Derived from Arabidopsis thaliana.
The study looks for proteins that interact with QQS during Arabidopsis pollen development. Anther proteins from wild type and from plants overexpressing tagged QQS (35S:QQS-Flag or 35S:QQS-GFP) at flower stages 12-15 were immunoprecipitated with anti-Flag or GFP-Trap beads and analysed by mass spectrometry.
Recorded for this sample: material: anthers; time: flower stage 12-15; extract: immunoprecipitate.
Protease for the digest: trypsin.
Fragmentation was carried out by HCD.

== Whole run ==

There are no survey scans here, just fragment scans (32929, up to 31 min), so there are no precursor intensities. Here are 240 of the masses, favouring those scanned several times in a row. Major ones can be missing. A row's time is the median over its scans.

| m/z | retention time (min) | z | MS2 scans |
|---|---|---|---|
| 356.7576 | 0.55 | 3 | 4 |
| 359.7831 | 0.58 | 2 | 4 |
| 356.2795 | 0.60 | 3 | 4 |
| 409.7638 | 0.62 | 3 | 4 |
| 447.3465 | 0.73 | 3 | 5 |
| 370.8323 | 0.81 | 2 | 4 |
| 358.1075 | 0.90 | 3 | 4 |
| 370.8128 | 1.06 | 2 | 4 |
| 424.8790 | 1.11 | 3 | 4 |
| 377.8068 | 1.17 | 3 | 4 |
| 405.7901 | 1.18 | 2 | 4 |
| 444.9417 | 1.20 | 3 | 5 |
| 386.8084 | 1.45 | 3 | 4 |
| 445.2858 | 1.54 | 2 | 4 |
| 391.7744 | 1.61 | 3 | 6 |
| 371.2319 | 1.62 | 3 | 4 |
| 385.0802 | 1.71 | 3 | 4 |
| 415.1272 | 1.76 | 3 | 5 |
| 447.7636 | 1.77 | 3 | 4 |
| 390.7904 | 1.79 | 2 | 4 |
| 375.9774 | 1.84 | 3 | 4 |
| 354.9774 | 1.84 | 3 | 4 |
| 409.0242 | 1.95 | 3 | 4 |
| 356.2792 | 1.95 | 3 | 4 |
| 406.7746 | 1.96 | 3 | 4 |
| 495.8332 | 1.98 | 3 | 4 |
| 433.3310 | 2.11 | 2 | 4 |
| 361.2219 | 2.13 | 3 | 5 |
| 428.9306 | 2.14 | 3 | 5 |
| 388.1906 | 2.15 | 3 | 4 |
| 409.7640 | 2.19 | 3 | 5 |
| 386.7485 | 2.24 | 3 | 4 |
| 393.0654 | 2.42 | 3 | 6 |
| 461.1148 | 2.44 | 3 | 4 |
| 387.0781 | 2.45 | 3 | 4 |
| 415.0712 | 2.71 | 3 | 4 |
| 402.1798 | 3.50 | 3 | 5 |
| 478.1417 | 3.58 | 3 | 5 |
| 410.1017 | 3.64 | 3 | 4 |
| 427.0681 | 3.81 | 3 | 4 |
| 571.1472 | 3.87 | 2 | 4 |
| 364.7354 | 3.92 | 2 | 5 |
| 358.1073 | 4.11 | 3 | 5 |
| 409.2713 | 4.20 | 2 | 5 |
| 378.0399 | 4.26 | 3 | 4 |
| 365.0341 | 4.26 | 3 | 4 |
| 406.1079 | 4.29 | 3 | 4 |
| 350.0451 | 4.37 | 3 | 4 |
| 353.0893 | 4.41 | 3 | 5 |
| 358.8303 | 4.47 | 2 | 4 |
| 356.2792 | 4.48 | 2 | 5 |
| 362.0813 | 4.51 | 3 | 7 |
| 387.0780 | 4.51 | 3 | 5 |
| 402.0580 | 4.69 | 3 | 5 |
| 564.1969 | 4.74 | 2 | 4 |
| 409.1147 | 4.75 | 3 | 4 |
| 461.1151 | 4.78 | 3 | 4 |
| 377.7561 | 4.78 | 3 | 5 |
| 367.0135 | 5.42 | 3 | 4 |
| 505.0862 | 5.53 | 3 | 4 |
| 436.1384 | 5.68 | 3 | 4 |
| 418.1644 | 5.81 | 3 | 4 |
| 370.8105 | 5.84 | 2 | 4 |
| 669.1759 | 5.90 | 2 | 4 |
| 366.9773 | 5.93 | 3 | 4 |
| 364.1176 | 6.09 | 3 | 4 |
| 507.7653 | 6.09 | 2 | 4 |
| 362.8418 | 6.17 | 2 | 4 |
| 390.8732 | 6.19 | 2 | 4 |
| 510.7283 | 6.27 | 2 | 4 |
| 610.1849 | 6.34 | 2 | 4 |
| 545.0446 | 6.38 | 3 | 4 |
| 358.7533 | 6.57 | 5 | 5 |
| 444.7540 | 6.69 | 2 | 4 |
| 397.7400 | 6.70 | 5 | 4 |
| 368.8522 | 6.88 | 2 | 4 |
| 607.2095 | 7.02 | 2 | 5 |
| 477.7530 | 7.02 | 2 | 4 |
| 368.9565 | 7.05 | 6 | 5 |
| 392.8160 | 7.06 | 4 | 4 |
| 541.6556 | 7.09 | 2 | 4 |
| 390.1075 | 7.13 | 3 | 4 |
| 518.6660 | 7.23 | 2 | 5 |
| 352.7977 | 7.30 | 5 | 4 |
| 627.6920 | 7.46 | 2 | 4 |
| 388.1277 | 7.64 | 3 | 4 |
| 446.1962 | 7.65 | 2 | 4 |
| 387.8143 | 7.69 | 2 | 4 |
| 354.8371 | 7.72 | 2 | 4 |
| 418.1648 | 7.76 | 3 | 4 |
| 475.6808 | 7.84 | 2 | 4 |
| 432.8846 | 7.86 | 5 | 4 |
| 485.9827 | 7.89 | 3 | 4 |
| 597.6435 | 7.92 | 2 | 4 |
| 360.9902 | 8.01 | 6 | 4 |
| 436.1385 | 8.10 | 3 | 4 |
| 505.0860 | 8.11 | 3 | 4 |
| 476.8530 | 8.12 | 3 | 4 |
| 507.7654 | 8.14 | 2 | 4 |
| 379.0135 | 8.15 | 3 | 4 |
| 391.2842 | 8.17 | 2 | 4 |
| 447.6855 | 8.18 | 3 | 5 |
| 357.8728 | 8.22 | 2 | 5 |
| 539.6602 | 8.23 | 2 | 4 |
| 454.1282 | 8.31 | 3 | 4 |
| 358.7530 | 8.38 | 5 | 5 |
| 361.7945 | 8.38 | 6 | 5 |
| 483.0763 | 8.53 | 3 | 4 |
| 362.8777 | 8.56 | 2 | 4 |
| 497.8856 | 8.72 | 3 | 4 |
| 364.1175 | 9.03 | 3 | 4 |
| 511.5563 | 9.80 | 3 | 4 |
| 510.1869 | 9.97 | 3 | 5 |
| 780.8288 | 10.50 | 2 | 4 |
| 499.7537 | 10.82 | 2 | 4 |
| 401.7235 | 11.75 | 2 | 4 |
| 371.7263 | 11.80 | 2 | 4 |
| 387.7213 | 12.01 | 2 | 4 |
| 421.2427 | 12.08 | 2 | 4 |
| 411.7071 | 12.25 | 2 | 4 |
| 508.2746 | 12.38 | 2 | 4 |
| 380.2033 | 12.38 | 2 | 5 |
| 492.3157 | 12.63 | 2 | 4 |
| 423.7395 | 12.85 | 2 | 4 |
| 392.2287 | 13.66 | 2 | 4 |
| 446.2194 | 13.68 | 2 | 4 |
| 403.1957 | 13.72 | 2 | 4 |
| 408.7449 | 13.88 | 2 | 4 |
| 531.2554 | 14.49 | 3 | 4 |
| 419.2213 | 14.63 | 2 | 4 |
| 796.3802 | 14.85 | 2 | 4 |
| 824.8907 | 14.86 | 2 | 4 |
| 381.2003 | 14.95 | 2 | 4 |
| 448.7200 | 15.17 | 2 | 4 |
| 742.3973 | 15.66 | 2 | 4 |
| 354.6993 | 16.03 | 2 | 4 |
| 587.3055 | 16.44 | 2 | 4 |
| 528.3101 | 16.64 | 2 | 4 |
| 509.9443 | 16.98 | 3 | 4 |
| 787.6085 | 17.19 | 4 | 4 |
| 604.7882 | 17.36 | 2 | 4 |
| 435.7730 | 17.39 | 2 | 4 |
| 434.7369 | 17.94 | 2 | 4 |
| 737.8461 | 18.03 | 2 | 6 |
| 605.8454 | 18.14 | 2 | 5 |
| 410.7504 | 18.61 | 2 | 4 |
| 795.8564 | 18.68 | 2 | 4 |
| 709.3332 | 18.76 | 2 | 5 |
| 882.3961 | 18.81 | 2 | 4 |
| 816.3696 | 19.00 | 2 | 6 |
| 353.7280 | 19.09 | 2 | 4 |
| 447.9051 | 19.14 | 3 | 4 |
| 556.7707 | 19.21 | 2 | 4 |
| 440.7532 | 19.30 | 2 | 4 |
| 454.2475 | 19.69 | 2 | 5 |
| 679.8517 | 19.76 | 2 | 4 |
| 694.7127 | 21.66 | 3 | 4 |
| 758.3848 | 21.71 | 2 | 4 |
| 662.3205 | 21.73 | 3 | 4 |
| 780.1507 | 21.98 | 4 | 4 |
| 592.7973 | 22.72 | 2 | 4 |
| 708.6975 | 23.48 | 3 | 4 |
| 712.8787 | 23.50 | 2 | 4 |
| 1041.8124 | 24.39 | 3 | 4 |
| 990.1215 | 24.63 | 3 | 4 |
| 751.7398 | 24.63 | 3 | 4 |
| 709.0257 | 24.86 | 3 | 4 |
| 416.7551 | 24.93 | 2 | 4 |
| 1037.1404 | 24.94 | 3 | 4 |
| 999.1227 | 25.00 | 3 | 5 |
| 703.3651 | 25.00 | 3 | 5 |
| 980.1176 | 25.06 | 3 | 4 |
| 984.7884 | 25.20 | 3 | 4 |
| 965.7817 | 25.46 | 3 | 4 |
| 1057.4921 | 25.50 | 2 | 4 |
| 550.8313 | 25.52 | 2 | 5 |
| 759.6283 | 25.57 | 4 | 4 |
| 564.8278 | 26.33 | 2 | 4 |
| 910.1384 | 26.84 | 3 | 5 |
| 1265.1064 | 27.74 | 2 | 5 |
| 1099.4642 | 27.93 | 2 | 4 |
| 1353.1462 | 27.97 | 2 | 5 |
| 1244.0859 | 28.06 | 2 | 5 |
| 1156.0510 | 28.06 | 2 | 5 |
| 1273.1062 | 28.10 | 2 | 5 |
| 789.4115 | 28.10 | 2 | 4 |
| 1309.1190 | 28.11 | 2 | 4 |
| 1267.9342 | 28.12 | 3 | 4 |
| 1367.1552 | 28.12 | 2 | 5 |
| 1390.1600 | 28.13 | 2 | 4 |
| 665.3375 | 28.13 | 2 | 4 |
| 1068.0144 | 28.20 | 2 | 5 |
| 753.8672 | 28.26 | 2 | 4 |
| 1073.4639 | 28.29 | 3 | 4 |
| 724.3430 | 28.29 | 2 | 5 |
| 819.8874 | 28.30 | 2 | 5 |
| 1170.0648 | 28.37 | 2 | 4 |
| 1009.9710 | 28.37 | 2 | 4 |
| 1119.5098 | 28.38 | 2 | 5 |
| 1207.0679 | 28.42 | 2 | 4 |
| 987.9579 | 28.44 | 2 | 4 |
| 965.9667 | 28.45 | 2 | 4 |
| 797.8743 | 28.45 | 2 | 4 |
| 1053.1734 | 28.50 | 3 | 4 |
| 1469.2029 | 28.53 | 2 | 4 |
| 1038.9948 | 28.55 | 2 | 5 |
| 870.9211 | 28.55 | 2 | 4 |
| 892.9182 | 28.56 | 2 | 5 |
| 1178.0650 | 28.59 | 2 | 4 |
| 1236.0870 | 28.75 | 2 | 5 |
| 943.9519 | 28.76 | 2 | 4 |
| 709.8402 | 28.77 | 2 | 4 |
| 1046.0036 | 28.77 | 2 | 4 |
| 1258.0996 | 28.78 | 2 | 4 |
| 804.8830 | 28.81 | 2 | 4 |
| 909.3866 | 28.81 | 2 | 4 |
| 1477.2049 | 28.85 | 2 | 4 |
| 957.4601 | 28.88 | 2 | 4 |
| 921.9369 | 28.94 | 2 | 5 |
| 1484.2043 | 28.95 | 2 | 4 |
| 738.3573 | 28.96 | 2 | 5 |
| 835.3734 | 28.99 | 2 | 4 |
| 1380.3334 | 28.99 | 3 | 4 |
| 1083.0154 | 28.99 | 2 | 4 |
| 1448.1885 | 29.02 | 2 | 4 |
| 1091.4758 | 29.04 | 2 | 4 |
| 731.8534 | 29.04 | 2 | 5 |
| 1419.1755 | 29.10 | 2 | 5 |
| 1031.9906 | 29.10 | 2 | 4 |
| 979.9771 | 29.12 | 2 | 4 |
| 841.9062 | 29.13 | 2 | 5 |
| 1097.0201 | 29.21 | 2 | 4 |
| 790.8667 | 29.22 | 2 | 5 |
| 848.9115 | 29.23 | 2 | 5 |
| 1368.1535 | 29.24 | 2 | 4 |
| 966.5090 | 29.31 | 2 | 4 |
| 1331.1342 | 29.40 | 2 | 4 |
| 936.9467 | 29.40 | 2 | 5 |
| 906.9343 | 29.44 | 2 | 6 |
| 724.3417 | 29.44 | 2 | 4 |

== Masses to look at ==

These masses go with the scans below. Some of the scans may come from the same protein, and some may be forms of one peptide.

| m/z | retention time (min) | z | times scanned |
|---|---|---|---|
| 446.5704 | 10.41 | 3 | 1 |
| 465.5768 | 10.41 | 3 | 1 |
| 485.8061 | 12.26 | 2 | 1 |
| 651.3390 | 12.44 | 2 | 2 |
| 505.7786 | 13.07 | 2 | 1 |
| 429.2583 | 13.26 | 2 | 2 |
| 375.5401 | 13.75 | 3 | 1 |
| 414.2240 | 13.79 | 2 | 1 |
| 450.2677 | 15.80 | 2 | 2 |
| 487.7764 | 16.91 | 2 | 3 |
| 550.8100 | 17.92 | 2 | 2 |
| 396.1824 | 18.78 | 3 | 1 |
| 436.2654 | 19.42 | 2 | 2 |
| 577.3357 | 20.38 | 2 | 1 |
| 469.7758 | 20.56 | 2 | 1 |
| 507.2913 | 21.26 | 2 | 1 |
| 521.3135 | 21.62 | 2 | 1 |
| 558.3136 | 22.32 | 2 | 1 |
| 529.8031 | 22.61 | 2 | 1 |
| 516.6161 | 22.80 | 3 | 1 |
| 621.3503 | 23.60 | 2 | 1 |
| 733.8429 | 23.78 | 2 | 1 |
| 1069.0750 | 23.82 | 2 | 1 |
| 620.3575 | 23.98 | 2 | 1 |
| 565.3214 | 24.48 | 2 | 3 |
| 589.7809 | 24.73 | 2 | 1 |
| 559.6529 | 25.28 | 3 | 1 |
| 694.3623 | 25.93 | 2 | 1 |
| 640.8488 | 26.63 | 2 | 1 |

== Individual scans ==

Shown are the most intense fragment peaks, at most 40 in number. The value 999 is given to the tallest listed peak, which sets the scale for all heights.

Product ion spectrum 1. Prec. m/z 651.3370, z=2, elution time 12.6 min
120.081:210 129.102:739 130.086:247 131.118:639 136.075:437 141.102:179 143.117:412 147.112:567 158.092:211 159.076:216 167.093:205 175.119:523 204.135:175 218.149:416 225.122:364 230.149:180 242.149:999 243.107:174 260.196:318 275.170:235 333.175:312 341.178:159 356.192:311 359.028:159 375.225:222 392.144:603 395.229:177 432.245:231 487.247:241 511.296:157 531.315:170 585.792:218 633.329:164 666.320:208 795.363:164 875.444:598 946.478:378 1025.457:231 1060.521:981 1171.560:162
Best candidate: IQNAGTE(cam)VVDAK (prob. 0.70)
Protein: Malate dehydrogenase, chloroplastic (At3g47520, Q9SN86), if the peptide is right
Peak labels: 129.102 (y1-H2O); 130.086 (y1-NH3); 147.112 (y1); 159.076 (int(GT)); 218.149 (y2); 225.122 (b2-NH3); 242.149 (b2); 243.107 (int(QN)); 333.175 (y3); 356.192 (b3); 432.245 (y4); 531.315 (y5); 585.792 (y11-H2O++); 875.444 (y8); 946.478 (y9); 1060.521 (y10); 1171.560 (y11-NH3)

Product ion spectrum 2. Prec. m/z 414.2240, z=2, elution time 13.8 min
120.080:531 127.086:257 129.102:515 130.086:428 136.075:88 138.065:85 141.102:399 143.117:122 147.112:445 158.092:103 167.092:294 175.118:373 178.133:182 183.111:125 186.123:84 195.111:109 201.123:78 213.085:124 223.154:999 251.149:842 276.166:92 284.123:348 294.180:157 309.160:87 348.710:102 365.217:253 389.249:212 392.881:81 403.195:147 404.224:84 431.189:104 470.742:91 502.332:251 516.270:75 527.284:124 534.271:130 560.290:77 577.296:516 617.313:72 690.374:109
Best candidate: HLPDAFK (prob. 0.99)
Protein: Ketol-acid reductoisomerase, chloroplastic (At3g58610, Q05758)
Peak labels: 120.080 (F immonium); 129.102 (y1-H2O); 130.086 (y1-NH3); 147.112 (y1); 213.085 (int(PD)); 223.154 (a2); 251.149 (b2); 284.123 (int(PDA)); 294.180 (y2); 365.217 (y3); 431.189 (int(PDAF)); 577.296 (y5); 690.374 (y6)

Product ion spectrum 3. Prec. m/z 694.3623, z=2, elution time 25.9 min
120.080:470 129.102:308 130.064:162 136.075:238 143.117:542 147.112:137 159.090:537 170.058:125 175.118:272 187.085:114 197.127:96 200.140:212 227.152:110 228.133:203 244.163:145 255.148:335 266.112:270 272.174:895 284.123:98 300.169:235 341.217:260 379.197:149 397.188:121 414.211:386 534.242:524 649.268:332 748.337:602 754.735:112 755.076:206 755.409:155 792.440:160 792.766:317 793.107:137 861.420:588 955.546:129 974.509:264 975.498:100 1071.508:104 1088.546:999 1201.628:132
Best candidate: WINLLVDQGC(pam)R (prob. 0.70)
Protein: Glycerate dehydrogenase HPR, peroxisomal (HPR, Q9C9W5), if the peptide is right
Peak labels: 159.090 (W immonium); 175.118 (y1); 200.140 (int(IN-CO)); 228.133 (int(IN)); 272.174 (a2); 300.169 (b2); 341.217 (int(INL)); 397.188 (b3-NH3); 414.211 (b3); 534.242 (y4); 649.268 (y5); 748.337 (y6); 861.420 (y7); 974.509 (y8); 1088.546 (y9); 1201.628 (y10)

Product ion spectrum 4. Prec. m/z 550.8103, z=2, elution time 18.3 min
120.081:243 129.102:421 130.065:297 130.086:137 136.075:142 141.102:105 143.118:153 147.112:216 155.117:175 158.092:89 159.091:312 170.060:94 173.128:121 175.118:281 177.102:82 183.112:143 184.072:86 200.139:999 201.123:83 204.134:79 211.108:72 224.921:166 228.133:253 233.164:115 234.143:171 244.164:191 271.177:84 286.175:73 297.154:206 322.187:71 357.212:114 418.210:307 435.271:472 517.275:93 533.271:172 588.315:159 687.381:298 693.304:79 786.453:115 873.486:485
Best candidate: NISVVAVC(pam)PK (prob. 0.90)
Protein: Ketol-acid reductoisomerase, chloroplastic (At3g58610, Q05758)
Peak labels: 129.102 (y1-H2O); 130.086 (y1-NH3); 147.112 (y1); 173.128 (int(IS-CO)); 183.112 (int(IS-H2O)); 200.139 (a2); 201.123 (int(IS)); 211.108 (b2-NH3); 228.133 (b2); 244.164 (y2); 286.175 (int(SVV)); 297.154 (b3-H2O); 357.212 (int(SVVA)); 418.210 (y3); 517.275 (y4); 588.315 (y5); 687.381 (y6); 786.453 (y7); 873.486 (y8)

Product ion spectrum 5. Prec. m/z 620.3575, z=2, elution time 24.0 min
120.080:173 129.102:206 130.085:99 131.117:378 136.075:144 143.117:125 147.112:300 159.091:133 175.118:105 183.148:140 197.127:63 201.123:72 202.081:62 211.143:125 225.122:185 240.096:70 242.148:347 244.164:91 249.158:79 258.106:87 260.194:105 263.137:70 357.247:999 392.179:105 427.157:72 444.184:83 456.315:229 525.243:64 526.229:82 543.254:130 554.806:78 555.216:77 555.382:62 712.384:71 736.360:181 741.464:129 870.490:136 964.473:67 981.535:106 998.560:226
Best candidate: LQQEWVVPLK (prob. 0.99)
Protein: Methylenetetrahydrofolate reductase (NADH) 1 (MTHFR1, Q9SE60) (or a close relative)
Peak labels: 129.102 (y1-H2O); 130.085 (y1-NH3); 147.112 (y1); 159.091 (W immonium); 183.148 (int(PL-CO)); 197.127 (int(VP)); 211.143 (int(PL)); 225.122 (b2-NH3); 240.096 (int(QE-H2O)); 242.148 (b2); 258.106 (int(QE)); 260.194 (y2); 357.247 (y3); 444.184 (int(QEW)); 456.315 (y4); 543.254 (int(QEWV)); 554.806 (y9-H2O++); 555.382 (y5); 741.464 (y6); 981.535 (y8-NH3); 998.560 (y8)

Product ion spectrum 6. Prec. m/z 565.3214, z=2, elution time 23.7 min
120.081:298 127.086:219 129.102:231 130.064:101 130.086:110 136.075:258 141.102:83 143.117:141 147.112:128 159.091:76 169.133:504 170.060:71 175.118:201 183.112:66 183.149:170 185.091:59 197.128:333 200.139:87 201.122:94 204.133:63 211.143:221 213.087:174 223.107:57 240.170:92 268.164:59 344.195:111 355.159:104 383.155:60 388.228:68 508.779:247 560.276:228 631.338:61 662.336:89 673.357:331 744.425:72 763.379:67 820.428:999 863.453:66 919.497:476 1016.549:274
Best candidate: IPVFLD(cam)GGVR (prob. 0.75)
Protein: Glycolate oxidase 1 (GLO1, Q9LRR9) (or a close relative), if the peptide is right
Peak labels: 120.081 (F immonium); 169.133 (int(PV-CO)); 175.118 (y1); 183.149 (a2); 197.128 (int(PV)); 211.143 (b2); 344.195 (int(PVF)); 388.228 (y4); 508.779 (y9++); 560.276 (y5); 673.357 (y6); 820.428 (y7); 919.497 (y8); 1016.549 (y9)

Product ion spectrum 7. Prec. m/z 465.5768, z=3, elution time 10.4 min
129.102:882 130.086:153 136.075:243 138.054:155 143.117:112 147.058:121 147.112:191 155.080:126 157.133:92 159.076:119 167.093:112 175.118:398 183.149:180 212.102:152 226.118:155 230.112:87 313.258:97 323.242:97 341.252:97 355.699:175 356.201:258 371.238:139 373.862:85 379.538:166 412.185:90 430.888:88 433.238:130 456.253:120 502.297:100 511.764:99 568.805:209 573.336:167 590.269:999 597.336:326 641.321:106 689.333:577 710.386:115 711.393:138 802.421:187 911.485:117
Best candidate: IAQYH(cam)QHLAEK (prob. 0.35)
Protein: ABC transporter F family member 1 (ABCF1, Q9FJH6), if the peptide is right
Peak labels: 129.102 (y1-H2O); 130.086 (y1-NH3); 136.075 (Y immonium); 147.112 (y1); 157.133 (a2); 597.336 (y5); 641.321 (y10++)

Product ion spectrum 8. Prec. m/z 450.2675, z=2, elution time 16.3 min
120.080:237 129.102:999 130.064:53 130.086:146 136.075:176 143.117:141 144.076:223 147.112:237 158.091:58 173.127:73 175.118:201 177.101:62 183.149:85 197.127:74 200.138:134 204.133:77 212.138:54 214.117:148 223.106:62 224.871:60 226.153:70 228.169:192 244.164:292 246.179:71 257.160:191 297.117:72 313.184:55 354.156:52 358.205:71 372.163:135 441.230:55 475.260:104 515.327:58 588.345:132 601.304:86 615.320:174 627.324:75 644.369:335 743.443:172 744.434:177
Best candidate: (cam)-VVEQLVR (prob. 0.90)
Protein: Glycolate oxidase 1 (GLO1, Q9LRR9) (or a close relative)
Peak labels: 129.102 (a1); 158.091 (y1-NH3); 175.118 (y1); 228.169 (a2); 257.160 (y2-NH3); 515.327 (y4); 644.369 (y5); 743.443 (y6)

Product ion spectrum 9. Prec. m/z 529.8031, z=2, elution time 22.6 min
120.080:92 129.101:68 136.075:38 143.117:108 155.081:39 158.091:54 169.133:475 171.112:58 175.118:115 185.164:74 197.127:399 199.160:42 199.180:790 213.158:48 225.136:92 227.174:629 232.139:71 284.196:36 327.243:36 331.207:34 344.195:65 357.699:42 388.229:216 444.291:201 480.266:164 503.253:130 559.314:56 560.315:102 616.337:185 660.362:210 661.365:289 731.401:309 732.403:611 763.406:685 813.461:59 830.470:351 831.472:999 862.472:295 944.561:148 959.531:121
Best candidate: VPVFLDGGVR (prob. 0.99)
Protein: a variant or close relative of Glycolate oxidase 1 (GLO1, Q9LRR9)
Peak labels: 120.080 (F immonium); 158.091 (y1-NH3); 169.133 (a2); 175.118 (y1); 197.127 (b2); 331.207 (y3); 344.195 (int(PVF)); 388.229 (y4); 480.266 (y9++); 503.253 (y5); 616.337 (y6); 763.406 (y7); 862.472 (y8); 959.531 (y9)
Probable second peptide in the scan: ILVATDLVGR/2 at m/z 528.82, with 227.174 (b2); 232.139 (y2); 444.291 (y4); 559.314 (y5); 660.362 (y6); 731.401 (y7); 830.470 (y8)

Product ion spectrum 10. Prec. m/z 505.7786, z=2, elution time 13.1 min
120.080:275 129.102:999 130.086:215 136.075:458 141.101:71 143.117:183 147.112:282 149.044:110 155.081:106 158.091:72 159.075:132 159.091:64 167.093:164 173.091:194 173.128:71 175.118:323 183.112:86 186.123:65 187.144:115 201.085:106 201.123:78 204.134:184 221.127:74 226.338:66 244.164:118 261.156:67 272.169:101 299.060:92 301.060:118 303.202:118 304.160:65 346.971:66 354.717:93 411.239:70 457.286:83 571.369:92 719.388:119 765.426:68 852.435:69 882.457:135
Best candidate: KYSLTDVGK (prob. 0.99)
Protein: Nicotinate N-methyltransferase 1 (NANMT1, Q9SCP7)
Peak labels: 129.102 (y1-H2O); 130.086 (y1-NH3); 136.075 (Y immonium); 147.112 (y1); 186.123 (y2-H2O); 204.134 (y2); 303.202 (y3); 719.388 (y7); 882.457 (y8)

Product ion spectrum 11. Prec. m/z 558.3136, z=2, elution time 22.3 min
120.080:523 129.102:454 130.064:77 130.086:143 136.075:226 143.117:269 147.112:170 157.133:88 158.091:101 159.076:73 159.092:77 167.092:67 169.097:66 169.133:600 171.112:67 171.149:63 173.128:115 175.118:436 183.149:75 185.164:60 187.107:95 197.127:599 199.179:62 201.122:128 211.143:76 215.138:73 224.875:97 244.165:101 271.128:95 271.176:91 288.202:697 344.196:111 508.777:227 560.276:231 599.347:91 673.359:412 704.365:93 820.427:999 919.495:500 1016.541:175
Compared with scan 9, the neutral mass is about 57.02 Da heavier. Recurring here: that scan's b2 and y1. Moved by the same mass: scan 9's y5 to 560.276, y6 to 673.359, y7 to 820.427, y8 to 919.495, y9 to 1016.541.
Best candidate: VPVFLD(cam)GGVR (prob. 0.70)
Protein: a variant or close relative of Glycolate oxidase 1 (GLO1, Q9LRR9), if the peptide is right
Peak labels: 120.080 (F immonium); 158.091 (y1-NH3); 169.133 (a2); 175.118 (y1); 197.127 (b2); 344.196 (int(PVF)); 508.777 (y9++); 560.276 (y5); 673.359 (y6); 820.427 (y7); 919.495 (y8); 1016.541 (y9)

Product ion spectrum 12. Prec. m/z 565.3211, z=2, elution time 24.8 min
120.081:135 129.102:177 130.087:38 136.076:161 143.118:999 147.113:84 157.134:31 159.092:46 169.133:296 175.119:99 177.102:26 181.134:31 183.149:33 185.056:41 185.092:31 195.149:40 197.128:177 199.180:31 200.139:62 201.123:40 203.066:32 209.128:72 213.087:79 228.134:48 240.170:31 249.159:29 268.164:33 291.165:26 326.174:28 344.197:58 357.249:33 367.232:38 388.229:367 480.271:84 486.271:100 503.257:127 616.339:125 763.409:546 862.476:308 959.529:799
Best candidate: (cam)-IPVFLDGGVR (prob. 0.90)
Protein: Glycolate oxidase 1 (GLO1, Q9LRR9) (or a close relative)
Peak labels: 120.081 (F immonium); 143.118 (a1); 169.133 (int(PV-CO)); 175.119 (y1); 197.128 (int(PV)); 240.170 (a2); 268.164 (b2); 344.197 (int(PVF)); 367.232 (b3); 388.229 (y4); 480.271 (y9++); 503.257 (y5); 616.339 (y6); 763.409 (y7); 862.476 (y8); 959.529 (y9)

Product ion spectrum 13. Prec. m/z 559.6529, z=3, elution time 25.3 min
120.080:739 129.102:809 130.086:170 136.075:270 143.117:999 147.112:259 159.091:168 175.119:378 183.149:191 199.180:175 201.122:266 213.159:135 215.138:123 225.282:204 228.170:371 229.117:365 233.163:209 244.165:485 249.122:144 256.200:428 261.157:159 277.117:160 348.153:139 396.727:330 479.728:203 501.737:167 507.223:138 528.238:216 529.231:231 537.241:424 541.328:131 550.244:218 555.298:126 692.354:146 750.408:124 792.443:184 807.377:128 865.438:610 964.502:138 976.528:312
Best candidate: VELVFIPSPGVGH(cam)IR (prob. 0.35)
Protein: UDP-glycosyltransferase 71B1 (UGT71B1, Q9LSY9), if the peptide is right
Peak labels: 120.080 (F immonium); 175.119 (y1); 201.122 (a2); 229.117 (b2); 396.727 (y7++); 792.443 (y7); 976.528 (y9)

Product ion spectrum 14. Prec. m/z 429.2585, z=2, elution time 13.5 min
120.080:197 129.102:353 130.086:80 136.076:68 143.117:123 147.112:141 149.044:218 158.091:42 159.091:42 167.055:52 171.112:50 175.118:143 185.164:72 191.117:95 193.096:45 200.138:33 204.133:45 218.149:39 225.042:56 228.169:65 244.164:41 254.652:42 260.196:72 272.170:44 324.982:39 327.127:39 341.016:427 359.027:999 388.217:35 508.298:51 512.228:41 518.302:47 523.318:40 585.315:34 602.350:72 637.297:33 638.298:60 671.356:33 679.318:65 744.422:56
Best candidate: IGQIVEAK (prob. 0.75)
Protein: F13K23.5 protein (F13K23.5, Q9LPW9), if the peptide is right
Peak labels: 129.102 (y1-H2O); 130.086 (y1-NH3); 143.117 (a2); 147.112 (y1); 171.112 (b2); 200.138 (y2-H2O); 218.149 (y2); 744.422 (y7)

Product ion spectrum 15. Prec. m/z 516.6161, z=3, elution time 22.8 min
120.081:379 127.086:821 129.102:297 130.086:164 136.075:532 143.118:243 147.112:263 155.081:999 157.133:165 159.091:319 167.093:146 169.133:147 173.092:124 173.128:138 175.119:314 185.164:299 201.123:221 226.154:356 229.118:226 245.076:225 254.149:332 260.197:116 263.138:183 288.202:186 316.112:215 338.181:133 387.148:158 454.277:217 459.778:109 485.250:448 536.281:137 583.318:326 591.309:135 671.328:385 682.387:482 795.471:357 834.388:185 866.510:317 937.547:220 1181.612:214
Best candidate: GPVIDEAALVEH(cam)LK (prob. 0.90)
Protein: Glycerate dehydrogenase HPR, peroxisomal (HPR, Q9C9W5)
Peak labels: 127.086 (a2); 129.102 (y1-H2O); 130.086 (y1-NH3); 147.112 (y1); 155.081 (b2); 201.123 (int(ID-CO)); 226.154 (a3); 229.118 (int(ID)); 245.076 (int(DE)); 254.149 (b3); 260.197 (y2); 316.112 (int(DEA)); 387.148 (int(DEAA)); 454.277 (y3); 536.281 (int(LVEH(cam))); 583.318 (y4); 591.309 (y10++); 682.387 (y5); 795.471 (y6); 866.510 (y7); 937.547 (y8); 1181.612 (y10)

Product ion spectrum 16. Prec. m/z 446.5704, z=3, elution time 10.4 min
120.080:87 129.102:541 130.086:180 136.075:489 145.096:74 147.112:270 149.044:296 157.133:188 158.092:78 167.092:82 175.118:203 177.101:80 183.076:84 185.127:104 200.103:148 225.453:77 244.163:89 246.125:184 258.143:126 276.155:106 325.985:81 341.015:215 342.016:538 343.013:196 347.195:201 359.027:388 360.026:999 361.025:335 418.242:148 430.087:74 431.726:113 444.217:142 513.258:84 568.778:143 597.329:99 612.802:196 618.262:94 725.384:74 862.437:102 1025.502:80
Best candidate: IAQYHQHLAEK (prob. 0.99)
Protein: ABC transporter F family member 1 (ABCF1, Q9FJH6)
Peak labels: 129.102 (y1-H2O); 130.086 (y1-NH3); 136.075 (Y immonium); 147.112 (y1); 157.133 (a2); 185.127 (b2); 258.143 (y2-H2O); 276.155 (y2); 347.195 (y3); 431.726 (y7++); 513.258 (y8++); 568.778 (y9-NH3++); 597.329 (y5); 612.802 (y10++); 725.384 (y6); 862.437 (y7); 1025.502 (y8)

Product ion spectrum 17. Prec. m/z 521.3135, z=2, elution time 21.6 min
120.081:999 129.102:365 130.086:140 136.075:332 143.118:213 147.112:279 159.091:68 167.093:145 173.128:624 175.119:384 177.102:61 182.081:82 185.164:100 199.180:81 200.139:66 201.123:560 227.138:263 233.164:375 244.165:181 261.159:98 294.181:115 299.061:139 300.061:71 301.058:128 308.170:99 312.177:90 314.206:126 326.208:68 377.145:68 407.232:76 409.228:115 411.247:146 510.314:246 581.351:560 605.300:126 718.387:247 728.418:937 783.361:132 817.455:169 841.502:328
Best candidate: SLIFAVVHR (prob. 0.99)
Protein: Cytosolic sulfotransferase 11 (SOT11, Q8RV79)
Peak labels: 120.081 (F immonium); 173.128 (a2); 175.119 (y1); 201.123 (b2); 233.164 (int(IF-CO)); 261.159 (int(IF)); 312.177 (y2); 314.206 (b3); 411.247 (y3); 510.314 (y4); 581.351 (y5); 728.418 (y6); 841.502 (y7)

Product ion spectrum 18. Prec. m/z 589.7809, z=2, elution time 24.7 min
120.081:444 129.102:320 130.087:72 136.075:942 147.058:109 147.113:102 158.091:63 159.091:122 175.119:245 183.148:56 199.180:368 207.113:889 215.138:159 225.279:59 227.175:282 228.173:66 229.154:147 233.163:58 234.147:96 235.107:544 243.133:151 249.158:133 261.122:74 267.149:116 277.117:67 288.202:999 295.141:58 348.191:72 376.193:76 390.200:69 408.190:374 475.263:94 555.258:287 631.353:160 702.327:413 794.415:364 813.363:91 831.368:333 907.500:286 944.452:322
Best candidate: AYLEFFC(pam)SK (prob. 0.90)
Protein: Methylenetetrahydrofolate reductase (NADH) 1 (MTHFR1, Q9SE60) (or a close relative)
Peak labels: 120.081 (F immonium); 129.102 (y1-H2O); 130.087 (y1-NH3); 136.075 (Y immonium); 147.113 (y1); 207.113 (a2); 215.138 (int(LE-CO)); 234.147 (y2); 235.107 (b2); 243.133 (int(LE)); 267.149 (int(FF-CO)); 277.117 (int(EF)); 295.141 (int(FF)); 348.191 (b3); 390.200 (int(LEF)); 408.190 (y3); 555.258 (y4); 702.327 (y5); 813.363 (y6-H2O); 831.368 (y6); 944.452 (y7)

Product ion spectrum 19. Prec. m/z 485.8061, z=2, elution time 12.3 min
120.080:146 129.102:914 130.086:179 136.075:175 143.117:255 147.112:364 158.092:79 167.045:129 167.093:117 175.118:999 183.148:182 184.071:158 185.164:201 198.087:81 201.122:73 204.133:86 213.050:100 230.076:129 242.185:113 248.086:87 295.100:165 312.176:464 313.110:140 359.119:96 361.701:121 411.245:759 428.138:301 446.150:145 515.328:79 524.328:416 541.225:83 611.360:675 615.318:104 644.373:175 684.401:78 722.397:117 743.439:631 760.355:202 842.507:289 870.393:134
Compared with scan 8, this peptide measures about 71.08 Da heavier. Shared peaks include scan 8's y1, y4, y5 and y6.
Best candidate: KVVEQLVR (prob. 0.99)
Protein: a variant or close relative of Glycolate oxidase 1 (GLO1, Q9LRR9)
Peak labels: 158.092 (y1-NH3); 175.118 (y1); 515.328 (y4); 644.373 (y5); 743.439 (y6); 842.507 (y7)

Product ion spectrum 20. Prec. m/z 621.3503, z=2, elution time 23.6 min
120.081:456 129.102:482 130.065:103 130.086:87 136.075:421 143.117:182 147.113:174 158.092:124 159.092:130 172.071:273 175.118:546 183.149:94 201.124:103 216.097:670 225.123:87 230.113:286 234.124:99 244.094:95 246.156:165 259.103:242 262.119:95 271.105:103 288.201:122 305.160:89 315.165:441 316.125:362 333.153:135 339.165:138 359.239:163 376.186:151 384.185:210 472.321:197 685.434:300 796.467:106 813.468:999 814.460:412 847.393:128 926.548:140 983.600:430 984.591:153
Best candidate: (cam)-SNGIQNVLALR (prob. 0.70)
Protein: Methylenetetrahydrofolate reductase (NADH) 1 (MTHFR1, Q9SE60) (or a close relative), if the peptide is right
Peak labels: 158.092 (y1-NH3); 175.118 (y1); 259.103 (b2); 288.201 (y2); 316.125 (b3); 359.239 (y3); 472.321 (y4); 685.434 (y6); 796.467 (y7-NH3); 983.600 (y9)

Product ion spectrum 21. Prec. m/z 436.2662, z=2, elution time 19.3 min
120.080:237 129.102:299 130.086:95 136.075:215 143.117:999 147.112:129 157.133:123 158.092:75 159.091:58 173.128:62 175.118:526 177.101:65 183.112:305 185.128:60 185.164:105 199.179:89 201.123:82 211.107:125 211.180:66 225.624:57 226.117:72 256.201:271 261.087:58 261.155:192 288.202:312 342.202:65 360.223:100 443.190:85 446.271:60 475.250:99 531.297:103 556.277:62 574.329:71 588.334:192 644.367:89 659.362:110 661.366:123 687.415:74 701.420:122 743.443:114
Best candidate: (cam)-ILIDVNK (prob. 0.90)
Protein: a variant or close relative of Glycolate oxidase 1 (GLO1, Q9LRR9)
Peak labels: 129.102 (y1-H2O); 130.086 (y1-NH3); 143.117 (a1); 147.112 (y1); 256.201 (a2); 261.155 (y2); 342.202 (int(LID)); 360.223 (y3); 475.250 (y4); 588.334 (y5); 701.420 (y6)

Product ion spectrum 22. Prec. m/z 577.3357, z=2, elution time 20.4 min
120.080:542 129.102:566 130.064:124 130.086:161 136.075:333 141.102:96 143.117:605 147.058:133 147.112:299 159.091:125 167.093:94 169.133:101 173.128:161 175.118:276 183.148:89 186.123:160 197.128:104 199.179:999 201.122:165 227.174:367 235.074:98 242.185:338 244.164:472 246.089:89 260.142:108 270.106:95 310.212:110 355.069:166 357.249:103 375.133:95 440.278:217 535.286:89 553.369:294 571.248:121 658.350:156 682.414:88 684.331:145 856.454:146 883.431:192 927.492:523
Best candidate: LIAC(pam)EPVLPK (prob. 0.90)
Protein: Nicotinate N-methyltransferase 1 (NANMT1, Q9SCP7)
Peak labels: 129.102 (y1-H2O); 130.086 (y1-NH3); 147.112 (y1); 199.179 (a2); 227.174 (b2); 244.164 (y2); 310.212 (int(PVL)); 357.249 (y3); 375.133 (int(AC(pam)E)); 553.369 (y5); 682.414 (y6); 856.454 (y7); 927.492 (y8)

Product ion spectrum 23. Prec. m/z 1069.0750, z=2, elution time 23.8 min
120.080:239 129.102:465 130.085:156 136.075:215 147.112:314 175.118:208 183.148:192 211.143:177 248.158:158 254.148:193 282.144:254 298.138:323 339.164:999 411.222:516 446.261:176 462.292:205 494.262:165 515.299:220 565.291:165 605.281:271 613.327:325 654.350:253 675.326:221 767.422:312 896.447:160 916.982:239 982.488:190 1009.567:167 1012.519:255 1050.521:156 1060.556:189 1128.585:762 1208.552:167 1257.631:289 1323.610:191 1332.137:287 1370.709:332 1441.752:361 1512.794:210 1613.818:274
Best candidate: IPAELTAALEPIKDNDEAVK (prob. 0.99)
Protein: Methylenetetrahydrofolate reductase (NADH) 1 (MTHFR1, Q9SE60)
Peak labels: 129.102 (y1-H2O); 130.085 (y1-NH3); 147.112 (y1); 183.148 (a2); 211.143 (b2); 298.138 (int(PAE)); 411.222 (b4); 446.261 (y4); 675.326 (y6); 767.422 (b8); 1009.567 (b10); 1012.519 (y19++); 1060.556 (precursor-NH3++); 1128.585 (y10); 1257.631 (y11); 1370.709 (y12); 1441.752 (y13); 1512.794 (y14); 1613.818 (y15)

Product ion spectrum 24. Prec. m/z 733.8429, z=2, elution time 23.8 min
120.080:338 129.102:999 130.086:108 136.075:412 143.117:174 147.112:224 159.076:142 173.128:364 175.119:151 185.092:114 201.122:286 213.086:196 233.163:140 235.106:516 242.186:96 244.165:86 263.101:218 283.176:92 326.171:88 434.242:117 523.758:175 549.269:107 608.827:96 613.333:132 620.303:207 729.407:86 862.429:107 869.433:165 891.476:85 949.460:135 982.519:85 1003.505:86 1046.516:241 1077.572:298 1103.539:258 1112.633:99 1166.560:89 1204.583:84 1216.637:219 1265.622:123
Best candidate: DFTGPSELADC(pam)LK (prob. 0.75)
Protein: Malate dehydrogenase, chloroplastic (At3g47520, Q9SN86), if the peptide is right
Peak labels: 120.080 (F immonium); 129.102 (y1-H2O); 130.086 (y1-NH3); 147.112 (y1); 235.106 (a2); 242.186 (y2-H2O); 263.101 (b2); 434.242 (y3); 523.758 (y9++); 549.269 (y4); 620.303 (y5); 862.429 (y7); 949.460 (y8); 1046.516 (y9); 1103.539 (y10); 1204.583 (y11)

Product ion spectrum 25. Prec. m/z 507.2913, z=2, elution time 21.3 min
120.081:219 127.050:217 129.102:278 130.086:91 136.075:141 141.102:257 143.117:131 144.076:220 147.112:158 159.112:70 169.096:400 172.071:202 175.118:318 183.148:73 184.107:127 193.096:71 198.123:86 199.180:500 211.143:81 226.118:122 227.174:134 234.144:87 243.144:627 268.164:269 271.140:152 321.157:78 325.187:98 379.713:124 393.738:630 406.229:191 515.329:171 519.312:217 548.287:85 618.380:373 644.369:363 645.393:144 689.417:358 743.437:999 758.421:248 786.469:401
Compared with scan 8, the neutral mass is about 114.05 Da heavier. The peaks in common include that scan's y1, y4, y5 and y6.
Best candidate: (cam)-NVVEQLVR (prob. 0.85)
Protein: Glycolate oxidase 1 (GLO1, Q9LRR9)
Peak labels: 144.076 (a1); 172.071 (b1); 175.118 (y1); 243.144 (a2); 271.140 (b2); 515.329 (y4); 644.369 (y5); 743.437 (y6)

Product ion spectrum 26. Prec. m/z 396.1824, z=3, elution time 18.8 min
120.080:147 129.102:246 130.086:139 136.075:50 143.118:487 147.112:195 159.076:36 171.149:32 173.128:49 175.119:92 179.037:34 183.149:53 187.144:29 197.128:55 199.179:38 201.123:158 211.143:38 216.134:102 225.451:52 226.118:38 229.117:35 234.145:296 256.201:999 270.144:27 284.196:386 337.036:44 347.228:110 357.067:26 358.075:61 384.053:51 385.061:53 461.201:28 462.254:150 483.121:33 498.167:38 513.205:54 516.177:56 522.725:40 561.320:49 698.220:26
Best candidate: none found

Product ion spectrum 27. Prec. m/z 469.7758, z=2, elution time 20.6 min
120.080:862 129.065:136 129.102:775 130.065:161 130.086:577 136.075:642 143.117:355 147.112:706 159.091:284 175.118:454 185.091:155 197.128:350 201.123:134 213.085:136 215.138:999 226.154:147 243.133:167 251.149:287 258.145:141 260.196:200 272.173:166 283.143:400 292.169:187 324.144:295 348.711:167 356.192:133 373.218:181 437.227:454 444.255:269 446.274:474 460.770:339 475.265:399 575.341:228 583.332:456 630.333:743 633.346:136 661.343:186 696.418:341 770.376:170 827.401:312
Best candidate: EILHWLK (prob. 0.98)
Protein: UDP-glycosyltransferase 71B1 (UGT71B1, Q9LSY9)
Peak labels: 129.102 (y1-H2O); 130.086 (y1-NH3); 147.112 (y1); 159.091 (W immonium); 215.138 (a2); 243.133 (b2); 251.149 (int(LH)); 260.196 (y2); 292.169 (y4++); 324.144 (int(HW)); 348.711 (y5++); 437.227 (int(LHW)); 446.274 (y3); 460.770 (precursor-H2O++); 475.265 (b4-H2O); 583.332 (y4); 661.343 (b5-H2O); 696.418 (y5)

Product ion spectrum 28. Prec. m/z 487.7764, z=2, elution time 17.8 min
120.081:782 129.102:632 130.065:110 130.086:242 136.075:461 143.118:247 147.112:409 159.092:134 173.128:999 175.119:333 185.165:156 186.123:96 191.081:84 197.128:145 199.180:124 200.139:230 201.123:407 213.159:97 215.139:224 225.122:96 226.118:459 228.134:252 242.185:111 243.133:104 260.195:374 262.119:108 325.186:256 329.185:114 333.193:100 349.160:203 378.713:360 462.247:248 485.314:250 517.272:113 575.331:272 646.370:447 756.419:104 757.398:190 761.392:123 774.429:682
Best candidate: TVQALLC(pam)R (prob. 0.90)
Protein: ATP synthase protein MI25 (ATP4, Q04613)
Peak labels: 173.128 (a2); 175.119 (y1); 201.123 (b2); 329.185 (b3); 349.160 (y2); 462.247 (y3); 575.331 (y4); 646.370 (y5); 757.398 (y6-NH3); 774.429 (y6)

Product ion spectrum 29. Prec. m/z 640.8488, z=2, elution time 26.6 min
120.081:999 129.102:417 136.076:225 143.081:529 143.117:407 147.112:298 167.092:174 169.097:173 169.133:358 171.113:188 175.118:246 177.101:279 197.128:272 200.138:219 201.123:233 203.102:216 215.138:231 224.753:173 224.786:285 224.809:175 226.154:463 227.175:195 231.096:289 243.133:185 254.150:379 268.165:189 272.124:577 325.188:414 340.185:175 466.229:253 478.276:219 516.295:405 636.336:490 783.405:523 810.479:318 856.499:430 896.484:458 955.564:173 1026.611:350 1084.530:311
Best candidate: AAEILFGLGFDK (prob. 0.99)
Protein: ABC transporter F family member 1 (ABCF1, Q9FJH6)
Peak labels: 120.081 (F immonium); 129.102 (y1-H2O); 143.081 (b2); 147.112 (y1); 272.124 (b3); 466.229 (y4); 636.336 (y6); 783.405 (y7); 896.484 (y8)

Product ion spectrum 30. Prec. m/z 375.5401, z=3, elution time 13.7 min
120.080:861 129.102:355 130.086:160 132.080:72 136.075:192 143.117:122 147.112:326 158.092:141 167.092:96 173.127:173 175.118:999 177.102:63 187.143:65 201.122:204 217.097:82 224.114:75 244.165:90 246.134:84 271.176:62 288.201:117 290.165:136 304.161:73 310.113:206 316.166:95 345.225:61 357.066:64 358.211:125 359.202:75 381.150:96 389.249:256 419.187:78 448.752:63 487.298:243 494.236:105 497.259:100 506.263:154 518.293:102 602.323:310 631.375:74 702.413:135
Best candidate: IDH(cam)ALETIR (prob. 0.85)
Protein: Methylenetetrahydrofolate reductase (NADH) 1 (MTHFR1, Q9SE60) (or a close relative)
Peak labels: 158.092 (y1-NH3); 175.118 (y1); 201.122 (a2); 271.176 (y2-NH3); 288.201 (y2); 304.161 (b5++); 381.150 (int(DH(cam)A)); 389.249 (y3); 448.752 (y7++); 494.236 (b4); 497.259 (y8-H2O++); 506.263 (y8++); 518.293 (y4); 631.375 (y5); 702.413 (y6)

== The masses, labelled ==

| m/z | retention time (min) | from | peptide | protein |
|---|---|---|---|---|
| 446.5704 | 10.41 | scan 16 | IAQYHQHLAEK | ABCF1 |
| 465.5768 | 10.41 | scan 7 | IAQYH(cam)QHLAEK (only a guess) | ABCF1, if the peptide is right |
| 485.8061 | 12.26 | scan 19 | KVVEQLVR | a variant or close relative of GLO1 |
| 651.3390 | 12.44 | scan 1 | IQNAGTE(cam)VVDAK (uncertain) | At3g47520, if the peptide is right |
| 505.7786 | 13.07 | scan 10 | KYSLTDVGK | NANMT1 |
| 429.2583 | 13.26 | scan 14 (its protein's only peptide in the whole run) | IGQIVEAK (uncertain) | F13K23.5, if the peptide is right (rests on one peptide) |
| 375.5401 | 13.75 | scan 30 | IDH(cam)ALETIR | MTHFR1 (or a close relative) |
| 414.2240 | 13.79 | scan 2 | HLPDAFK | At3g58610 |
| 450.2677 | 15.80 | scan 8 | (cam)-VVEQLVR | GLO1 (or a close relative) |
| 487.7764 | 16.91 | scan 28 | TVQALLC(pam)R | ATP4 |
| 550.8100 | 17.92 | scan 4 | NISVVAVC(pam)PK | At3g58610 |
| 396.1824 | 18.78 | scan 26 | unlabelled | - |
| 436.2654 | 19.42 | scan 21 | (cam)-ILIDVNK | a variant or close relative of GLO1 |
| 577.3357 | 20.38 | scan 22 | LIAC(pam)EPVLPK | NANMT1 |
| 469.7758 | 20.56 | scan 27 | EILHWLK | UGT71B1 |
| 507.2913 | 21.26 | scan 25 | (cam)-NVVEQLVR | GLO1 |
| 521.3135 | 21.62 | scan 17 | SLIFAVVHR | SOT11 |
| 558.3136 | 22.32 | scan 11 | VPVFLD(cam)GGVR (uncertain) | a variant or close relative of GLO1, if the peptide is right |
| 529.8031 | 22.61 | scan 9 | VPVFLDGGVR | a variant or close relative of GLO1 |
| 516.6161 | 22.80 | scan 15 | GPVIDEAALVEH(cam)LK | HPR |
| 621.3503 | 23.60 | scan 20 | (cam)-SNGIQNVLALR (uncertain) | MTHFR1 (or a close relative), if the peptide is right |
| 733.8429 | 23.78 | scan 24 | DFTGPSELADC(pam)LK (uncertain) | At3g47520, if the peptide is right |
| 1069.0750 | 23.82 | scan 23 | IPAELTAALEPIKDNDEAVK | MTHFR1 |
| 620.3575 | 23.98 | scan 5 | LQQEWVVPLK | MTHFR1 (or a close relative) |
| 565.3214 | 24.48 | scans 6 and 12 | (cam)-IPVFLDGGVR | GLO1 (or a close relative) |
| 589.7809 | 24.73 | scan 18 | AYLEFFC(pam)SK | MTHFR1 (or a close relative) |
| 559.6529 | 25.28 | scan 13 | VELVFIPSPGVGH(cam)IR (only a guess) | UGT71B1, if the peptide is right |
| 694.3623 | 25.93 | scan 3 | WINLLVDQGC(pam)R (uncertain) | HPR, if the peptide is right |
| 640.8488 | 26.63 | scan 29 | AAEILFGLGFDK | ABCF1 |

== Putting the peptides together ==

- Scans 2 and 4: 2 peptides of Ketol-acid reductoisomerase, chloroplastic (At3g58610, Q05758). These scans cover residues 111-117 and 237-246 of its 591 residues.
- Scans 5, 18, 23 and 30: 4 peptides of Methylenetetrahydrofolate reductase (NADH) 1 (MTHFR1, Q9SE60). These scans cover residues 92-100, 241-260, 380-389 and 468-476 of its 592 residues. 3 of the peptides could also come from a close relative. Scan 20 may belong here too.
- Scans 8, 9, 12, 19, 21 and 25: 6 peptides of Glycolate oxidase 1 (GLO1, Q9LRR9) or of its close relatives. Scans 6 and 11 may belong here too.
- Scans 10 and 22: 2 peptides of Nicotinate N-methyltransferase 1 (NANMT1, Q9SCP7). These scans cover residues 98-106 and 288-297 of its 359 residues.
- Scans 16 and 29: 2 peptides of ABC transporter F family member 1 (ABCF1, Q9FJH6). These scans cover residues 192-203 and 445-455 of its 595 residues. Scan 7 may belong here too.